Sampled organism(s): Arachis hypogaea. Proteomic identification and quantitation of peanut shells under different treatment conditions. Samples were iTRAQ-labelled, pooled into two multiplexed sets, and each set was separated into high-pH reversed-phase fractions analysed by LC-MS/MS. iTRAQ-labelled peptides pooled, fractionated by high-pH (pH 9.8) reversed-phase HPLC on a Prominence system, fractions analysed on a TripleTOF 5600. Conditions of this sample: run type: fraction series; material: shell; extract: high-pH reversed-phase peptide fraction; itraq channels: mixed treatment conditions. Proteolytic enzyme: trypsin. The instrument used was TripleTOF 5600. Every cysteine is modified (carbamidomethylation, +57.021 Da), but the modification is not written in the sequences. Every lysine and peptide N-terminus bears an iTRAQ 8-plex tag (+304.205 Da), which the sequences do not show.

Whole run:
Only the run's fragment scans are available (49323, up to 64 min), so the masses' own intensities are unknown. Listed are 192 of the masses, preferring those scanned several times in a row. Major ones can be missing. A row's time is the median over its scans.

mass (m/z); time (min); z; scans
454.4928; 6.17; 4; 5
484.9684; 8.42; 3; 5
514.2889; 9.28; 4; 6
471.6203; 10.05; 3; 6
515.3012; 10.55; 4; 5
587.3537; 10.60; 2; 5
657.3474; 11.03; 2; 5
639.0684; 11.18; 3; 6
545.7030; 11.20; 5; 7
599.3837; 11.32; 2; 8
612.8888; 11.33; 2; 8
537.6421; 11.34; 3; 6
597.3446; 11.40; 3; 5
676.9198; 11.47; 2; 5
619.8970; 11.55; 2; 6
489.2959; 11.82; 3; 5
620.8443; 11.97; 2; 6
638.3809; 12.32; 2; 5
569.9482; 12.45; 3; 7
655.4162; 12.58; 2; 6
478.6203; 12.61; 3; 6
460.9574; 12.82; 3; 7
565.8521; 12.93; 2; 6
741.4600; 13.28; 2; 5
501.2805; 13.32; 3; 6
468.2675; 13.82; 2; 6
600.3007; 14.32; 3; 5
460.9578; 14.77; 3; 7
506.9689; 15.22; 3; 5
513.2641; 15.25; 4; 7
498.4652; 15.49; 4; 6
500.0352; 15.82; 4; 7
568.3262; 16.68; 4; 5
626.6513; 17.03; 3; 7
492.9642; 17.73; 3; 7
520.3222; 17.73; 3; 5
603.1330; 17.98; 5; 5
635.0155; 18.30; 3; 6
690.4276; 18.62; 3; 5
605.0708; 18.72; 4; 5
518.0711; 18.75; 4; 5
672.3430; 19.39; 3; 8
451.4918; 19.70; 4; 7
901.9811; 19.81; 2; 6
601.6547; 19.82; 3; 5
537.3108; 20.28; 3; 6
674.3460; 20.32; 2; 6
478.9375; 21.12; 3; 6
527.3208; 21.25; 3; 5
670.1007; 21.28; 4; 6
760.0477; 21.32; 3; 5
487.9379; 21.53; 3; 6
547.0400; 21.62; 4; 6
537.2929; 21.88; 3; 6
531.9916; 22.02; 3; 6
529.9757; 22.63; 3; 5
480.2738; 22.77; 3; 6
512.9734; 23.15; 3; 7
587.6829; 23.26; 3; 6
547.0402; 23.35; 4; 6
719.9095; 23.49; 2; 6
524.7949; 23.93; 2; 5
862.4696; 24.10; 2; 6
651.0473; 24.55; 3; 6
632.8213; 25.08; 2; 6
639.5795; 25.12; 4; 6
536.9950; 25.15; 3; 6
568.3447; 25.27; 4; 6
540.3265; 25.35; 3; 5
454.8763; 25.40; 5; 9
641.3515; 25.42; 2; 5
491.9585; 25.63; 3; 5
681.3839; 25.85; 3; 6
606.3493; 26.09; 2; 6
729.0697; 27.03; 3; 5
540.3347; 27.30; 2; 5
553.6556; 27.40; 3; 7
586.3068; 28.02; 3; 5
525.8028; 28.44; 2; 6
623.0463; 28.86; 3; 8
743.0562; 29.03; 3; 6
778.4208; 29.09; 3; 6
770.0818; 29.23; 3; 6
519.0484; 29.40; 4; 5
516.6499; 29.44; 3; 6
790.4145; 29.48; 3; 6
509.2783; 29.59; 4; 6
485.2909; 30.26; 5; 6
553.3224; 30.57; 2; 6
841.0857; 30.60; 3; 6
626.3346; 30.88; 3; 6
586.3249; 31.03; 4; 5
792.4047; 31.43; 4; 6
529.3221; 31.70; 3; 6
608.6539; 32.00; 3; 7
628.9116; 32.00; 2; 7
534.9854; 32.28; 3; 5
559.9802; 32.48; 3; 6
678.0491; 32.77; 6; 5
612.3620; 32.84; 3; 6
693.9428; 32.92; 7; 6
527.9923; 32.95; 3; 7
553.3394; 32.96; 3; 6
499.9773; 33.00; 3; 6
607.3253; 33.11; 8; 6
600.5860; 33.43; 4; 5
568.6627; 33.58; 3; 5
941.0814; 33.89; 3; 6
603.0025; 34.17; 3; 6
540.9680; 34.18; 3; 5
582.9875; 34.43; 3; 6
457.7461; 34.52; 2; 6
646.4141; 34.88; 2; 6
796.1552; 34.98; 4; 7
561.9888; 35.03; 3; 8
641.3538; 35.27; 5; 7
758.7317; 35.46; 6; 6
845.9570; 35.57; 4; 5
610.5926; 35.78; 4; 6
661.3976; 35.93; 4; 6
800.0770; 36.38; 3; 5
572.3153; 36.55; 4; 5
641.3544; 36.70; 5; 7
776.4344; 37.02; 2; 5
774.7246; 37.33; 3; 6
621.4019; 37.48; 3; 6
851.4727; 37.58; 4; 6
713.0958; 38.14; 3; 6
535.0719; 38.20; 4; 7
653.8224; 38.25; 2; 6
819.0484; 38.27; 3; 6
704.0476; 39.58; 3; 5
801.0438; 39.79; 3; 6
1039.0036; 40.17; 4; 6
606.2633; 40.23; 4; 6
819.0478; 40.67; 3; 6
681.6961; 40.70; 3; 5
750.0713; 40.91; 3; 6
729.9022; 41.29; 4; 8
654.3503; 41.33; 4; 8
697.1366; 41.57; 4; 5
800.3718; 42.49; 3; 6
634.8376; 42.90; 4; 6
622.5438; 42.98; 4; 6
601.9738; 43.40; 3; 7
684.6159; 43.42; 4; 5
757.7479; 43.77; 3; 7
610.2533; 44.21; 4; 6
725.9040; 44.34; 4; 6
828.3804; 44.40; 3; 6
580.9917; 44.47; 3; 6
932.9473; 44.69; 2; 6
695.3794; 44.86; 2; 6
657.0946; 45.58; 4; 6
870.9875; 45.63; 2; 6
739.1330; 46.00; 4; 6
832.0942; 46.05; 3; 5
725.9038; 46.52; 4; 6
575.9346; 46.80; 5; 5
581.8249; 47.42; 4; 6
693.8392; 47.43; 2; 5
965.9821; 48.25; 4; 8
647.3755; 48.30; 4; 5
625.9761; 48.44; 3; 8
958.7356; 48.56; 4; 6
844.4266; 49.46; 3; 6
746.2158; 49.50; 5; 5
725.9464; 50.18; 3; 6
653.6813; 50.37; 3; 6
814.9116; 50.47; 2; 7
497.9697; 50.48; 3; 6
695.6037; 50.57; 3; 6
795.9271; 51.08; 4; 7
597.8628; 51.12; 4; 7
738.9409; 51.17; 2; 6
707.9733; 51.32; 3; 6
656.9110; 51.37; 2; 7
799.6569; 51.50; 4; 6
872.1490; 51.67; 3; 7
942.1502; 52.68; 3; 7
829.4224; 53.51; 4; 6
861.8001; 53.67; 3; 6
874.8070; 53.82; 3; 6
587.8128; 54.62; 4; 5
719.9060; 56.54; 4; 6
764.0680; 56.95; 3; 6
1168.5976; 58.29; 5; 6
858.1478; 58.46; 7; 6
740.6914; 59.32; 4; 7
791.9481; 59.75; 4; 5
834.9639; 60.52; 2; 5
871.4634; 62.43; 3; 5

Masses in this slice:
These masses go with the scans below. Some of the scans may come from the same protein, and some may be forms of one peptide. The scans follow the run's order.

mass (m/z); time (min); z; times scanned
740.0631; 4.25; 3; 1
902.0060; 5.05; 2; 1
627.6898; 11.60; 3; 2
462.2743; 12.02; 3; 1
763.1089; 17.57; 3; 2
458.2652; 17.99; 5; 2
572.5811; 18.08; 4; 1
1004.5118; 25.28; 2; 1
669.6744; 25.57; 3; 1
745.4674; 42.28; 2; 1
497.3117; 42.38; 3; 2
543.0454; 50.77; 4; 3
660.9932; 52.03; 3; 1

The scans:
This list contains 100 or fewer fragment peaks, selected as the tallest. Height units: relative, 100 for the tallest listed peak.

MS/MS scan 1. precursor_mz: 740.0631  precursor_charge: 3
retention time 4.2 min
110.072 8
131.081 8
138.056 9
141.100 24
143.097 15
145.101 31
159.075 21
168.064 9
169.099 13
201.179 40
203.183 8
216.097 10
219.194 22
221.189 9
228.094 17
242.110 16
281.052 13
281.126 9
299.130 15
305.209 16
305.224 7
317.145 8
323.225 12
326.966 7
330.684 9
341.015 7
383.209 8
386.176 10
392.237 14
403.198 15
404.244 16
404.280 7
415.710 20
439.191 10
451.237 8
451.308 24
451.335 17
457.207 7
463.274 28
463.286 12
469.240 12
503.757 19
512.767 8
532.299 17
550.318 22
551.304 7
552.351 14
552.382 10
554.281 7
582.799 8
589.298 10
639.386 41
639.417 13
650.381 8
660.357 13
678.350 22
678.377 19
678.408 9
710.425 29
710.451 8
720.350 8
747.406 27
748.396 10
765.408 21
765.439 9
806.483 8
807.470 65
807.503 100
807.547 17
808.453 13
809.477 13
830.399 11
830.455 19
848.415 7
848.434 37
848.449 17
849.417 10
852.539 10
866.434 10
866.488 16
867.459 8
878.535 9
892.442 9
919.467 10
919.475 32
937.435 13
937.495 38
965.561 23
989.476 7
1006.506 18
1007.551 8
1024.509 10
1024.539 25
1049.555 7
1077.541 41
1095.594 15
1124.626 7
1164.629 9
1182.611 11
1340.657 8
Top hit: SASQSTASASASAPASTK (prob. 0.99)
Labelled peaks:
mz,ion
807.503,y5
639.386,y3
1077.541,b9-H2O
937.495,b7
919.475,b7-H2O
710.425,y4
747.406,b5-H2O
965.561,y7
550.318,b3
765.408,b5
678.377,b4
1006.506,b8-H2O
848.449,b6-H2O
532.299,b3-H2O
404.244,y5^2
660.357,b4-H2O
463.286,b2
1182.611,b10
1024.509,b8
748.396,b5-NH3
849.417,b6-NH3
878.535,y6
1340.657,b12
650.381,a4
317.145,internal QST

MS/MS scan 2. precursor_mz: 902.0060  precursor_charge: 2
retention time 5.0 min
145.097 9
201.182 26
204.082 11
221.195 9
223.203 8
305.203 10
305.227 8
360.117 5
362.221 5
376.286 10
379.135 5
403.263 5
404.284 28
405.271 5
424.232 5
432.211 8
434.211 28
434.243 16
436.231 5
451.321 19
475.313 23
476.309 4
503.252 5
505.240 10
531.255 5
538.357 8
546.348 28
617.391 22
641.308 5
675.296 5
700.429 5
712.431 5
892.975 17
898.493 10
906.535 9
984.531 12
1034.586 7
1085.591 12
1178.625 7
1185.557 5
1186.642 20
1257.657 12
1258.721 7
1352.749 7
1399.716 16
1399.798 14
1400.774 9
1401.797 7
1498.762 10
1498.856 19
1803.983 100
Top hit: VAAATTSQGSSSK (prob. 0.99)
Labelled peaks:
mz,ion
546.348,b3
404.284,b1
475.313,b2
617.391,b4
1186.642,y9
451.321,y1
1399.716,y12
1085.591,y8
984.531,y7
1257.657,y10
376.286,a1
906.535,b7
538.357,y2
1034.586,b8
1178.625,b10
712.431,y4
700.429,b5-H2O

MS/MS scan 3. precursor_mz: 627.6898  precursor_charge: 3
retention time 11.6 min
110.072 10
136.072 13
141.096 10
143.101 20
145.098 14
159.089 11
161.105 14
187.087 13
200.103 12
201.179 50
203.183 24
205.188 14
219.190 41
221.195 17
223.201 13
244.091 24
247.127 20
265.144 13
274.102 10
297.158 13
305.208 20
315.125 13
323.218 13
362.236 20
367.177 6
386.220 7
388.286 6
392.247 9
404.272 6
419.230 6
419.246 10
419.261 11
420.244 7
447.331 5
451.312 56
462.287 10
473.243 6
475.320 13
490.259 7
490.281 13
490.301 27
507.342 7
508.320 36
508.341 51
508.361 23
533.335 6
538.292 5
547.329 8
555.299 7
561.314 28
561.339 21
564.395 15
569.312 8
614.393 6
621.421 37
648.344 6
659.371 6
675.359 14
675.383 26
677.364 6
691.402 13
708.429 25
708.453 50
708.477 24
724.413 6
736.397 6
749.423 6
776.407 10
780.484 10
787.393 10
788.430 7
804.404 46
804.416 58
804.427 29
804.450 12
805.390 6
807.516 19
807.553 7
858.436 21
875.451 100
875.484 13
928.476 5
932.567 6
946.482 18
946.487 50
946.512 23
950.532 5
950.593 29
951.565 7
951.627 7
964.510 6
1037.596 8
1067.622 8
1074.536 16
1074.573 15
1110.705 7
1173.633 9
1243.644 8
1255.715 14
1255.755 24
Top hit: NAANEAAQVSIGK (prob. 0.99)
Labelled peaks:
mz,ion
875.451,b6
804.416,b5
451.312,y1
508.341,y2
946.487,b7
708.453,y4
621.421,y3
490.301,b2
675.383,b4
858.436,b6-NH3
561.339,b3
807.516,y5
1074.536,b8
419.261,b1
787.393,b5-NH3
1173.633,b9
1243.644,b10-NH3
404.272,y5^2
533.335,a3
928.476,b7-H2O

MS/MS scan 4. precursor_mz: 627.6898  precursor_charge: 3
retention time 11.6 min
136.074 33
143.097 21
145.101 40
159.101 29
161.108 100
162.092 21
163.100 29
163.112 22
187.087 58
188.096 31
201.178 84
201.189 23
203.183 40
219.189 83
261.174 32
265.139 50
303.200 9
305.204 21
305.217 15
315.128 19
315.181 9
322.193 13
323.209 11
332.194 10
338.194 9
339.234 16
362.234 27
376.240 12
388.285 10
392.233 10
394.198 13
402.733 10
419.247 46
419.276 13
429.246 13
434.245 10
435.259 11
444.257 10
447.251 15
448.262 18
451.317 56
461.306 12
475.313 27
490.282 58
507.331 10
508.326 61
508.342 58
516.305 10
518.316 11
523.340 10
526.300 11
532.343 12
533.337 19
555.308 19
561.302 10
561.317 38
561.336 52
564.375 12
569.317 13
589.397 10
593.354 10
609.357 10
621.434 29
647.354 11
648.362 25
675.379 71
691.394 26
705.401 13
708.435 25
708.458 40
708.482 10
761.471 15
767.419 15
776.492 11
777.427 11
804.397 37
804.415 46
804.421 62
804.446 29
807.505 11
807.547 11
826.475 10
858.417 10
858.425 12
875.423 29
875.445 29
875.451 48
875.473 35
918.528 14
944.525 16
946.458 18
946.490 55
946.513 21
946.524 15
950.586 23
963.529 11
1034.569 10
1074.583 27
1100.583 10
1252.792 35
The same precursor as scan 3 and at about the same time. The peaks in common include scan 3's b4, b5, b6, b7, y1, y2, y3 and y4.
Top hit: NAANEAAQVSIGK (prob. 0.99)
Labelled peaks:
mz,ion
675.379,b4
508.342,y2
451.317,y1
946.490,b7
561.336,b3
875.451,b6
419.247,b1
804.415,b5
708.458,y4
621.434,y3
315.128,internal ANE
533.337,a3
858.425,b6-NH3

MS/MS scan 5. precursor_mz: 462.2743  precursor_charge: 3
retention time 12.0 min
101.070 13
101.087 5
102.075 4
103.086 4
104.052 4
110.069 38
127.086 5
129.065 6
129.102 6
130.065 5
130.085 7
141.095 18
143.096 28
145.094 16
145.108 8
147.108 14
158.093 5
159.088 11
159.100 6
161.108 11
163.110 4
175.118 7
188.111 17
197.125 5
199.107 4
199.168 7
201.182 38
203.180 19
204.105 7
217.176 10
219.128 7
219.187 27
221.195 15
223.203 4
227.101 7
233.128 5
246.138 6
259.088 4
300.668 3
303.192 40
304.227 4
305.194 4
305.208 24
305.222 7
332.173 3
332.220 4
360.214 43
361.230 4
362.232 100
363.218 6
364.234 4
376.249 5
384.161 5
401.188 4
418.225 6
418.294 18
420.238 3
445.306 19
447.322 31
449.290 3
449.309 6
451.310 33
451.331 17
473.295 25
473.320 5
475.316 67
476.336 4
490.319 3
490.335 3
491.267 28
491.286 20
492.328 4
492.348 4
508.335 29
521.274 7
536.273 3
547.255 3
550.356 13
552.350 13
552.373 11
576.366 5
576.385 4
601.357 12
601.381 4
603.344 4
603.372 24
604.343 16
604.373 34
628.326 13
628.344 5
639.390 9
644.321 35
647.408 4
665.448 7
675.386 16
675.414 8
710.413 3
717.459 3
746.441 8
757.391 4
Top hit: LGEAAMGK (prob. 0.98)
Labelled peaks:
mz,ion
475.316,b2
451.310,y1
447.322,a2
508.335,y2
418.294,b1
675.386,b4
639.390,y3
746.441,b5
576.366,a3
104.052,immonium M
710.413,y4

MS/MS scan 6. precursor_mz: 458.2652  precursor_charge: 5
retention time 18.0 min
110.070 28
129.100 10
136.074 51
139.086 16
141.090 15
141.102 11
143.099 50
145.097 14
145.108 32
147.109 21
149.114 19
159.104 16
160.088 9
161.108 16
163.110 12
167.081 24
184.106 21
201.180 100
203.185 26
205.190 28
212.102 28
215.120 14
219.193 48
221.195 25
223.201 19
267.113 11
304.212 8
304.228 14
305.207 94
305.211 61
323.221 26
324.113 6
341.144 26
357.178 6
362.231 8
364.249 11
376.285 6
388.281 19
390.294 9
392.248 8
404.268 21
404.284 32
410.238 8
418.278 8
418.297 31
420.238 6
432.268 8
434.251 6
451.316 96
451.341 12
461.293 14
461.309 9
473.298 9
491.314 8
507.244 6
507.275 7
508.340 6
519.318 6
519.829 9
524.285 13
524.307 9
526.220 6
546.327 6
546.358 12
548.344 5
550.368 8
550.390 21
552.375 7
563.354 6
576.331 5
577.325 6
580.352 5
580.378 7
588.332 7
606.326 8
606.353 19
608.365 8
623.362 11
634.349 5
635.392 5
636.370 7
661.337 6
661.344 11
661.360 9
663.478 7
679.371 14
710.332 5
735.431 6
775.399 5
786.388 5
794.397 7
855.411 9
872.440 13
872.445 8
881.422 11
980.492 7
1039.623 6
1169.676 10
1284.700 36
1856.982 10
Top hit: VSDKMDPNELVK (prob. 0.99)
Labelled peaks:
mz,ion
451.316,y1
1284.700,b6
404.284,b1
550.390,y2
1169.676,b5
473.298,b2-H2O
519.829,b4^2
491.314,b2
663.478,y3
588.332,b3-H2O
376.285,a1
634.349,b6-NH3^2
576.331,b5-H2O^2

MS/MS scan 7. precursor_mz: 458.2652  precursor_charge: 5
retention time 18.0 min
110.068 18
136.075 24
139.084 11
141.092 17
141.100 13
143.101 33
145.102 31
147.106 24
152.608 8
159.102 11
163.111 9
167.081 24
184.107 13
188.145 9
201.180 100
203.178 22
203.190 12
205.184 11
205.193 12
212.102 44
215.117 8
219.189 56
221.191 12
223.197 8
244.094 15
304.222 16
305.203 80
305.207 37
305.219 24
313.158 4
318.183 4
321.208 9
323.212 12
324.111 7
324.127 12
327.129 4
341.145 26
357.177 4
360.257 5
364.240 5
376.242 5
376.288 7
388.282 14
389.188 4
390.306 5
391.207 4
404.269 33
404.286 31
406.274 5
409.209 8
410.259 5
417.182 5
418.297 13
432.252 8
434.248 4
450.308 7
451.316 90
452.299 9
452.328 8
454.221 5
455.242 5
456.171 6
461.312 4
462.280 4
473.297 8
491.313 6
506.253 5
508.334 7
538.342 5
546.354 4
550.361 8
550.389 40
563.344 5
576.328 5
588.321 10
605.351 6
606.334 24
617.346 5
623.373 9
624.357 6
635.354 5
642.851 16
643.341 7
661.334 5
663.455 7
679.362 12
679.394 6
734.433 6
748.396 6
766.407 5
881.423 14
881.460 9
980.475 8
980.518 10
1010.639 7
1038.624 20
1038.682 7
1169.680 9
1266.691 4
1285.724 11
The same precursor as scan 6 and at about the same time. The peaks in common include scan 6's b1, b2, b5, y1 and y2.
Top hit: VSDKMDPNELVK (prob. 0.99)
Labelled peaks:
mz,ion
451.316,y1
550.389,y2
404.286,b1
606.334,b3
1038.624,b4
642.851,b6^2
588.321,b3-H2O
1169.680,b5
473.297,b2-H2O
1010.639,a4
663.455,y3
376.288,a1
748.396,b8^2
491.313,b2
576.328,b5-H2O^2
1266.691,b6-H2O

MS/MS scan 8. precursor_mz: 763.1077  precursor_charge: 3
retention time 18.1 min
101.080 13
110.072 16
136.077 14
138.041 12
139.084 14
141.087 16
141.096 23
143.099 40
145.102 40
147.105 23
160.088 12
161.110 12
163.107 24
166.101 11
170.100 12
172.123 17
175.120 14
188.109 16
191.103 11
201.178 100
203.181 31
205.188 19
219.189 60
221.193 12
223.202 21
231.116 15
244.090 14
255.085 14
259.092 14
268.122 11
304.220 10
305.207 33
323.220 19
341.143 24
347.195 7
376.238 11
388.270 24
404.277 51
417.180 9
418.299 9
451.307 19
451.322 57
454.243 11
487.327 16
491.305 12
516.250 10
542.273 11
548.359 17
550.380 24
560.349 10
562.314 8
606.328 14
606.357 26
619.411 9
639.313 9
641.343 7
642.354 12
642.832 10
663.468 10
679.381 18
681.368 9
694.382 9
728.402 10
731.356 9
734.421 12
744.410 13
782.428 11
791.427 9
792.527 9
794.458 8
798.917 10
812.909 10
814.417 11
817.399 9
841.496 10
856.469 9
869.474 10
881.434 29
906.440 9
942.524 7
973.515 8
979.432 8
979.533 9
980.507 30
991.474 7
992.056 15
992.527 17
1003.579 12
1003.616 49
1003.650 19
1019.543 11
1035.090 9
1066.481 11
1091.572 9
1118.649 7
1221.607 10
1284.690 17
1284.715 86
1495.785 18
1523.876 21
Same neutral mass as scan 6, in a different charge state and at about the same time. Recurring here: that scan's b1, b2, b6, y1, y2 and y3.
Top hit: VSDKMDPNELVK (prob. 0.99)
Labelled peaks:
mz,ion
1284.715,b6
451.322,y1
404.277,b1
1003.616,y6
550.380,y2
679.381,internal DKM
1495.785,b8
606.328,b3
491.305,b2
869.474,b10^2
663.468,y3
841.496,y9^2
792.527,y4
942.524,y11^2
1118.649,y7

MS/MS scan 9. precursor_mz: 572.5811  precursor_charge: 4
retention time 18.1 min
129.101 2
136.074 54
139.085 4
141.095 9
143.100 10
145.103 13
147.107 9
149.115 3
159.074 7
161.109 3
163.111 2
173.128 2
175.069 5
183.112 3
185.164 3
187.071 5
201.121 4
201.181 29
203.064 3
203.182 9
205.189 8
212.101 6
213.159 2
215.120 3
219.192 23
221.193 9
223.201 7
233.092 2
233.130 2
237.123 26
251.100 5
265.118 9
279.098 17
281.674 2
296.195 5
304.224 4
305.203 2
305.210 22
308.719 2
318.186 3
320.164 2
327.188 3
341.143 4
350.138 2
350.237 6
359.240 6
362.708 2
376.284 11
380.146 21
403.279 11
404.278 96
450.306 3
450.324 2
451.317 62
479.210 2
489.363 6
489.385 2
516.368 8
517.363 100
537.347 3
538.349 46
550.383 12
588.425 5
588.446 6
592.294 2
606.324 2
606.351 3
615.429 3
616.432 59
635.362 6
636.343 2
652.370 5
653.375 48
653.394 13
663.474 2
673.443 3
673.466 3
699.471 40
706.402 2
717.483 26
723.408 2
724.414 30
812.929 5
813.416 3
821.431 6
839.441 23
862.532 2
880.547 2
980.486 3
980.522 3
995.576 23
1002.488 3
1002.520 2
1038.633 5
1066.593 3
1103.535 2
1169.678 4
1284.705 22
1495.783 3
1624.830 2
The same neutral mass as scan 6, at another charge and at about the same time. Recurring here: scan 6's b1, b5, b6, y1, y2 and y3.
Top hit: VSDKMDPNELVK (prob. 0.99)
Labelled peaks:
mz,ion
404.278,b1
451.317,y1
1284.705,b6
305.210,whole tag
550.383,y2
376.284,a1
635.362,internal SDK
812.929,b9^2
1038.633,b4
341.143,internal PNE
1169.678,b5
606.351,b3
1495.783,b8
663.474,y3
1624.830,b9

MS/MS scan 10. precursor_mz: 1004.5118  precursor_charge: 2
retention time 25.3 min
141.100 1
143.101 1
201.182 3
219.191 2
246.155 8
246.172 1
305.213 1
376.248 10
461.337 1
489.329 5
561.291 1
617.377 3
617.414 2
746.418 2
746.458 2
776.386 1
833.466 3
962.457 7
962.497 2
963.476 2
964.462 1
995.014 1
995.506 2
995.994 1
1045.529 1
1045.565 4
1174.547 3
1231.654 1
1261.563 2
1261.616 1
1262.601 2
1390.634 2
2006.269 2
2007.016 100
Top hit: AIQESPDWNTLSDAR isolated at M+1 (prob. 0.99)
Labelled peaks:
mz,ion
376.248,b1
246.155,y2
962.457,y8
489.329,b2
1174.547,y10
833.466,b5
617.377,b3
746.418,b4
1261.563,y11
995.506,precursor-NH3^2
1390.634,y12
461.337,a2
1045.529,b7
305.213,whole tag
776.386,y7
561.291,y5
995.014,precursor-H2O^2

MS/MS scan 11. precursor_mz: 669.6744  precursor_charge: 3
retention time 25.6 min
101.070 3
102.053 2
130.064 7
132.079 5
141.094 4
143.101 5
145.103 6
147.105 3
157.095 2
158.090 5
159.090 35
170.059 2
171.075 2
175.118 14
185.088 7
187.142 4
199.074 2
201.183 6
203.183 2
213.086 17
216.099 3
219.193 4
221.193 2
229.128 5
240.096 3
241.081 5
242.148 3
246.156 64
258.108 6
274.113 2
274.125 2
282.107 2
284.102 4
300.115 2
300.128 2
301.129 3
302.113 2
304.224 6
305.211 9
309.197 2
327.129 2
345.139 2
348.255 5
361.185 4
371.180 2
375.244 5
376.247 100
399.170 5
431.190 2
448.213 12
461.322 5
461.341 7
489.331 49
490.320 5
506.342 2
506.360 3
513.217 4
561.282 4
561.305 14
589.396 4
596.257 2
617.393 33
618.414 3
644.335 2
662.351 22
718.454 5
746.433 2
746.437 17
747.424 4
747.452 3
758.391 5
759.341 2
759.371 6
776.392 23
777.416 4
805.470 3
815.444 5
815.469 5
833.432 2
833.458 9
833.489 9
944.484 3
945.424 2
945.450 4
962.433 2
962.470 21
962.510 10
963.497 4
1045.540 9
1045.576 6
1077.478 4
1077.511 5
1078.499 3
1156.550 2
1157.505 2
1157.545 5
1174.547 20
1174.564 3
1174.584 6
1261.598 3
Top hit: AIQESPDWNTLSDAR (prob. 0.99)
Labelled peaks:
mz,ion
376.247,b1
246.156,y2
489.331,b2
159.090,immonium W
617.393,b3
776.392,y7
662.351,y6
962.470,y8
1174.547,y10
746.437,b4
213.086,internal PD
175.118,y1
561.305,y5
448.213,y4
1045.540,b7
833.458,b5
305.211,whole tag
461.341,a2
759.371,y7-NH3
258.108,internal QE
158.090,y1-NH3
815.444,b5-H2O
758.391,y7-H2O
1077.511,y9
348.255,a1
229.128,y2-NH3
589.396,a3
945.450,y8-NH3
361.185,y3
301.129,internal WN
242.148,internal IQ
216.099,y4-NH3^2
1261.598,y11
101.070,immonium Q
805.470,a5
302.113,internal DW
1156.550,y10-H2O
431.190,y4-NH3
1157.505,y10-NH3
345.139,internal QES
327.129,internal QES-H2O
644.335,y6-H2O

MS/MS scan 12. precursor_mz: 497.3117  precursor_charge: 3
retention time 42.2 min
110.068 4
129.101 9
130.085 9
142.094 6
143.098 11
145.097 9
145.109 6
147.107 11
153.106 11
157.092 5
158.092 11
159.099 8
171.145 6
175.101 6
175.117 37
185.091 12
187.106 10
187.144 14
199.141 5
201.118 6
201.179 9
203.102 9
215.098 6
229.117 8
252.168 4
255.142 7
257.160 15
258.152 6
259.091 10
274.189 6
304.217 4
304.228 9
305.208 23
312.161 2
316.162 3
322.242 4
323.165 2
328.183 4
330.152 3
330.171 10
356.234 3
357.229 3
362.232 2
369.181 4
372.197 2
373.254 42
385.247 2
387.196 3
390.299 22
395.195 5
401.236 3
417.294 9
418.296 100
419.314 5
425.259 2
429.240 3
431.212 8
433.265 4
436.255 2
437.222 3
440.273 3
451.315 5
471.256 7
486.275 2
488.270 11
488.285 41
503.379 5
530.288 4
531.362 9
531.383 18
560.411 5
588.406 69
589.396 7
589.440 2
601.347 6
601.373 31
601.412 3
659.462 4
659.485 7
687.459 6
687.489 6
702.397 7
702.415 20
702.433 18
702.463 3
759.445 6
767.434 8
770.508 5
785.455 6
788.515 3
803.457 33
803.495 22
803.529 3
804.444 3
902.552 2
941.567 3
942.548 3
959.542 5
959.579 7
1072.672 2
Top hit: LLGVTTLDVVR (prob. 0.99)
Labelled peaks:
mz,ion
418.296,b1
588.406,b3
373.254,y3
488.285,y4
175.117,y1
803.457,y7
601.373,y5
390.299,a1
702.415,y6
531.383,b2
257.160,y2-NH3
185.091,internal TT-H2O
158.092,y1-NH3
203.102,internal TT
431.212,internal TTLD
229.117,internal LD
471.256,y4-NH3
274.189,y2
687.459,b4
785.455,y7-H2O
770.508,b5-H2O
503.379,a2
959.542,y9
560.411,a3
788.515,b5
356.234,y3-NH3

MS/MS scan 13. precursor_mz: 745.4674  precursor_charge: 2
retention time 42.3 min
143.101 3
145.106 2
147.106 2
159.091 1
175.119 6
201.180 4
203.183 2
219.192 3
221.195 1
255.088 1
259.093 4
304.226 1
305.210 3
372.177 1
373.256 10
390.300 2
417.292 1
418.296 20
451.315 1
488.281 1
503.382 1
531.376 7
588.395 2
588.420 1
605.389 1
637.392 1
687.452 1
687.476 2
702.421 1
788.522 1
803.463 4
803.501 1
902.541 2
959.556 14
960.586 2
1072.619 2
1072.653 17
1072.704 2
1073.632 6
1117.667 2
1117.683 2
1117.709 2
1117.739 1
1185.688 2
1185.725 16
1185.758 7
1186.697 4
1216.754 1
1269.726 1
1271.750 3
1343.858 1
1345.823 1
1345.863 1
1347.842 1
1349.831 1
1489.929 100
Same neutral mass as scan 12, in a different charge state and at about the same time. Shared peaks include scan 12's b3, b5, y1, y3, y4, y6, y7 and y9.
Top hit: LLGVTTLDVVR (prob. 0.99)
Labelled peaks:
mz,ion
1489.929,precursor
418.296,b1
1072.653,y10
959.556,y9
373.256,y3
531.376,b2
175.119,y1
803.463,y7
390.300,a1
687.476,b4
1117.683,b8
902.541,y8
588.395,b3
503.382,a2
702.421,y6
1216.754,b9
488.281,y4
788.522,b5

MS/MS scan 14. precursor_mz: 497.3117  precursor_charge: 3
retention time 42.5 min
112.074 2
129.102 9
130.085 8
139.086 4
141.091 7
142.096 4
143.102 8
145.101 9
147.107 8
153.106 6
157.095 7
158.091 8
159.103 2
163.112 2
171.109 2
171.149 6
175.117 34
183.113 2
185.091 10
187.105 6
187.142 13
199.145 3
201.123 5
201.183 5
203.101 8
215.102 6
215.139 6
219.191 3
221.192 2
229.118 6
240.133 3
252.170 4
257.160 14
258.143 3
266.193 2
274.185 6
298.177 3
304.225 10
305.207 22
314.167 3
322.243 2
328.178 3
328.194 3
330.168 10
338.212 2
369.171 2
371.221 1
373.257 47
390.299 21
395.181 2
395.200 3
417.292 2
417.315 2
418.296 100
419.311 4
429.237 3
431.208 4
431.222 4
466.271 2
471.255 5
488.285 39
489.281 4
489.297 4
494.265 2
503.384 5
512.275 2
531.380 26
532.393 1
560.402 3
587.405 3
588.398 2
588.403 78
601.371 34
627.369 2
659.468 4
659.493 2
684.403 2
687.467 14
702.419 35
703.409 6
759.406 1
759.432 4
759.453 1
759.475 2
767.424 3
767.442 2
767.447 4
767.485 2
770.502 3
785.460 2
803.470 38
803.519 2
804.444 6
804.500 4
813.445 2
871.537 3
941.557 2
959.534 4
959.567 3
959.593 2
Same precursor as scan 12 and at about the same time. Shared peaks include scan 12's b4, y1, y2, y3, y4, y5, y6 and y7.
Top hit: LLGVTTLDVVR (prob. 0.99)
Labelled peaks:
mz,ion
418.296,b1
588.403,b3
373.257,y3
488.285,y4
803.470,y7
702.419,y6
601.371,y5
175.117,y1
531.380,b2
390.299,a1
687.467,b4
257.160,y2-NH3
330.168,internal TLD
185.091,internal TT-H2O
158.091,y1-NH3
203.101,internal TT
274.185,y2
171.149,internal VV-CO
215.102,internal DV
215.139,internal TL
229.118,internal LD
503.384,a2
201.123,internal VT
471.255,y4-NH3
959.567,y9
240.133,internal GVT-H2O
770.502,b5-H2O
199.145,internal VV
258.143,internal GVT
560.402,a3
429.237,internal TLDV
183.113,internal VT-H2O
941.557,y9-H2O
785.460,y7-H2O
684.403,y6-H2O

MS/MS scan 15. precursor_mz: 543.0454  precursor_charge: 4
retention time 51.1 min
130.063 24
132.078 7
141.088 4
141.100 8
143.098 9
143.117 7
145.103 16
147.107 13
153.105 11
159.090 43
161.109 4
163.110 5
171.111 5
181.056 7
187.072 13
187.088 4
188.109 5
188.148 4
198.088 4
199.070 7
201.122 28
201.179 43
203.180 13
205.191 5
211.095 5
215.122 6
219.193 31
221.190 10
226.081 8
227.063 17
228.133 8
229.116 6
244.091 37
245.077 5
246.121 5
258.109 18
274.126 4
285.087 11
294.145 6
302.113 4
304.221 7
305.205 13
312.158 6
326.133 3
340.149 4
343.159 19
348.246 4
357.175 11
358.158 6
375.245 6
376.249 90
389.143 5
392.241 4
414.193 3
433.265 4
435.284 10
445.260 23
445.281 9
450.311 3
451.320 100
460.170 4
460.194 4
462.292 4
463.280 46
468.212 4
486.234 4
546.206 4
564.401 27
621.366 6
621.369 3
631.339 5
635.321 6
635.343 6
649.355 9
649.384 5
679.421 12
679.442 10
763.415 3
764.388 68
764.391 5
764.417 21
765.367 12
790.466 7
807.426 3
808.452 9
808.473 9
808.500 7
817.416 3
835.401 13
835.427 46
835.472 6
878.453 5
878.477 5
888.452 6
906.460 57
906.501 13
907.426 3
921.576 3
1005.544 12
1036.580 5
Top hit: ASWDAAVQDIEDLK (prob. 0.99)
Labelled peaks:
mz,ion
451.320,y1
376.249,b1
764.388,b4
906.460,b6
463.280,b2
835.427,b5
159.090,immonium W
244.091,internal QD
201.122,internal DI-CO
564.401,y2
343.159,internal VQD
258.109,internal DAA
187.072,internal DA
679.421,y3
1005.544,b7
357.175,internal QDI
435.284,a2
649.355,b3
808.473,y4
228.133,internal VQ
790.466,y4-H2O
143.117,internal AV-CO
229.116,internal DI
888.452,b6-H2O
621.366,a3
358.158,internal DIE
245.077,internal ED
389.143,internal SWD
1036.580,y6
631.339,b3-H2O
171.111,internal AV
302.113,internal WD
340.149,internal DIE-H2O
817.416,b5-H2O
807.426,a5

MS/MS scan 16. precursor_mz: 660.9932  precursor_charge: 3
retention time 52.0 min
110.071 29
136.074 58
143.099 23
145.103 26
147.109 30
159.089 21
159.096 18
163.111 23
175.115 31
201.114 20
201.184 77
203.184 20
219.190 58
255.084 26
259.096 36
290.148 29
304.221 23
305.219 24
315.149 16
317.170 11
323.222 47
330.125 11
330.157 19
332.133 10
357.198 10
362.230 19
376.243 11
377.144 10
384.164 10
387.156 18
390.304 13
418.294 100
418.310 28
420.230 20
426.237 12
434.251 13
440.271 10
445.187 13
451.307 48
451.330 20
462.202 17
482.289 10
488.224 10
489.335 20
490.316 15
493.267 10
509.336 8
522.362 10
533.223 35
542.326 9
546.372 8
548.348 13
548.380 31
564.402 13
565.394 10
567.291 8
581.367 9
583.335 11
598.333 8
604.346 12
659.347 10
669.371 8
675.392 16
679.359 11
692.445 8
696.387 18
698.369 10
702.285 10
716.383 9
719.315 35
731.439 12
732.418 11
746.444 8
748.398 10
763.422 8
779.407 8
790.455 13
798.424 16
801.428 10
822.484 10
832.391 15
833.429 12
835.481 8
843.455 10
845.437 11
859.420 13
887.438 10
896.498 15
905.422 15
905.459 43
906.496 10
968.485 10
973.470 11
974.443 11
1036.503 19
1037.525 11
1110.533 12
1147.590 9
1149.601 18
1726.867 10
Top hit: LADADDMLLWAGDDR (prob. 0.99)
Labelled peaks:
mz,ion
418.294,b1
905.459,b6
533.223,y5
719.315,y6
290.148,y2
159.089,immonium W
489.335,b2
1036.503,b7
387.156,y3-H2O
462.202,y4
675.392,b4
315.149,internal WAG
832.391,y7
390.304,a1
887.438,b6-H2O
702.285,y6-NH3

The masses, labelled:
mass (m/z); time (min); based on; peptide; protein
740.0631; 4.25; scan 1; SASQSTASASASAPASTK; Phospho-2-dehydro-3-deoxyheptonate aldolase (A0A445BAL3)
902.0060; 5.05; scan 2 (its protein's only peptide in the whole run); VAAATTSQGSSSK; ALOG domain-containing protein (A0A445BXR5) (rests on one peptide)
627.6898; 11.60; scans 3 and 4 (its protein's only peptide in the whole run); NAANEAAQVSIGK; eIF4E (rests on one peptide)
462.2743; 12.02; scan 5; LGEAAMGK; a variant or close relative of Phospho-2-dehydro-3-deoxyheptonate aldolase (A0A445BAL3)
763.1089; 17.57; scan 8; VSDKMDPNELVK; Phospho-2-dehydro-3-deoxyheptonate aldolase (A0A445BAL3)
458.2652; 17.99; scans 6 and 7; VSDKMDPNELVK; Phospho-2-dehydro-3-deoxyheptonate aldolase (A0A445BAL3)
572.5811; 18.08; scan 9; VSDKMDPNELVK; Phospho-2-dehydro-3-deoxyheptonate aldolase (A0A445BAL3)
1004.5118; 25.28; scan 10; AIQESPDWNTLSDAR isolated at M+1; oligopeptidase A (A0A445DQ26)
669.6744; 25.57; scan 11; AIQESPDWNTLSDAR; oligopeptidase A (A0A445DQ26)
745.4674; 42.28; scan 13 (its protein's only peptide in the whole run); LLGVTTLDVVR; Malate dehydrogenase (A0A445DRP9) (rests on one peptide)
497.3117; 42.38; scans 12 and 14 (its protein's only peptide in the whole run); LLGVTTLDVVR; Malate dehydrogenase (A0A445DRP9) (rests on one peptide)
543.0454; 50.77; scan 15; ASWDAAVQDIEDLK; oligopeptidase A (A0A445DQ26)
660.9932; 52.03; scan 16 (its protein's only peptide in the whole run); LADADDMLLWAGDDR; N-acetyltransferase domain-containing protein (A0A445DA85) (rests on one peptide)

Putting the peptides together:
- Scans 1, 5, 6, 7, 8 and 9: 3 peptides of Phospho-2-dehydro-3-deoxyheptonate aldolase (Ahy_A10g050833, A0A445BAL3) or of its close relatives.
- Scans 10, 11 and 15: 2 peptides of oligopeptidase A (Ahy_A03g011221, A0A445DQ26). These scans cover residues 117-131 and 349-362 of its 739 residues.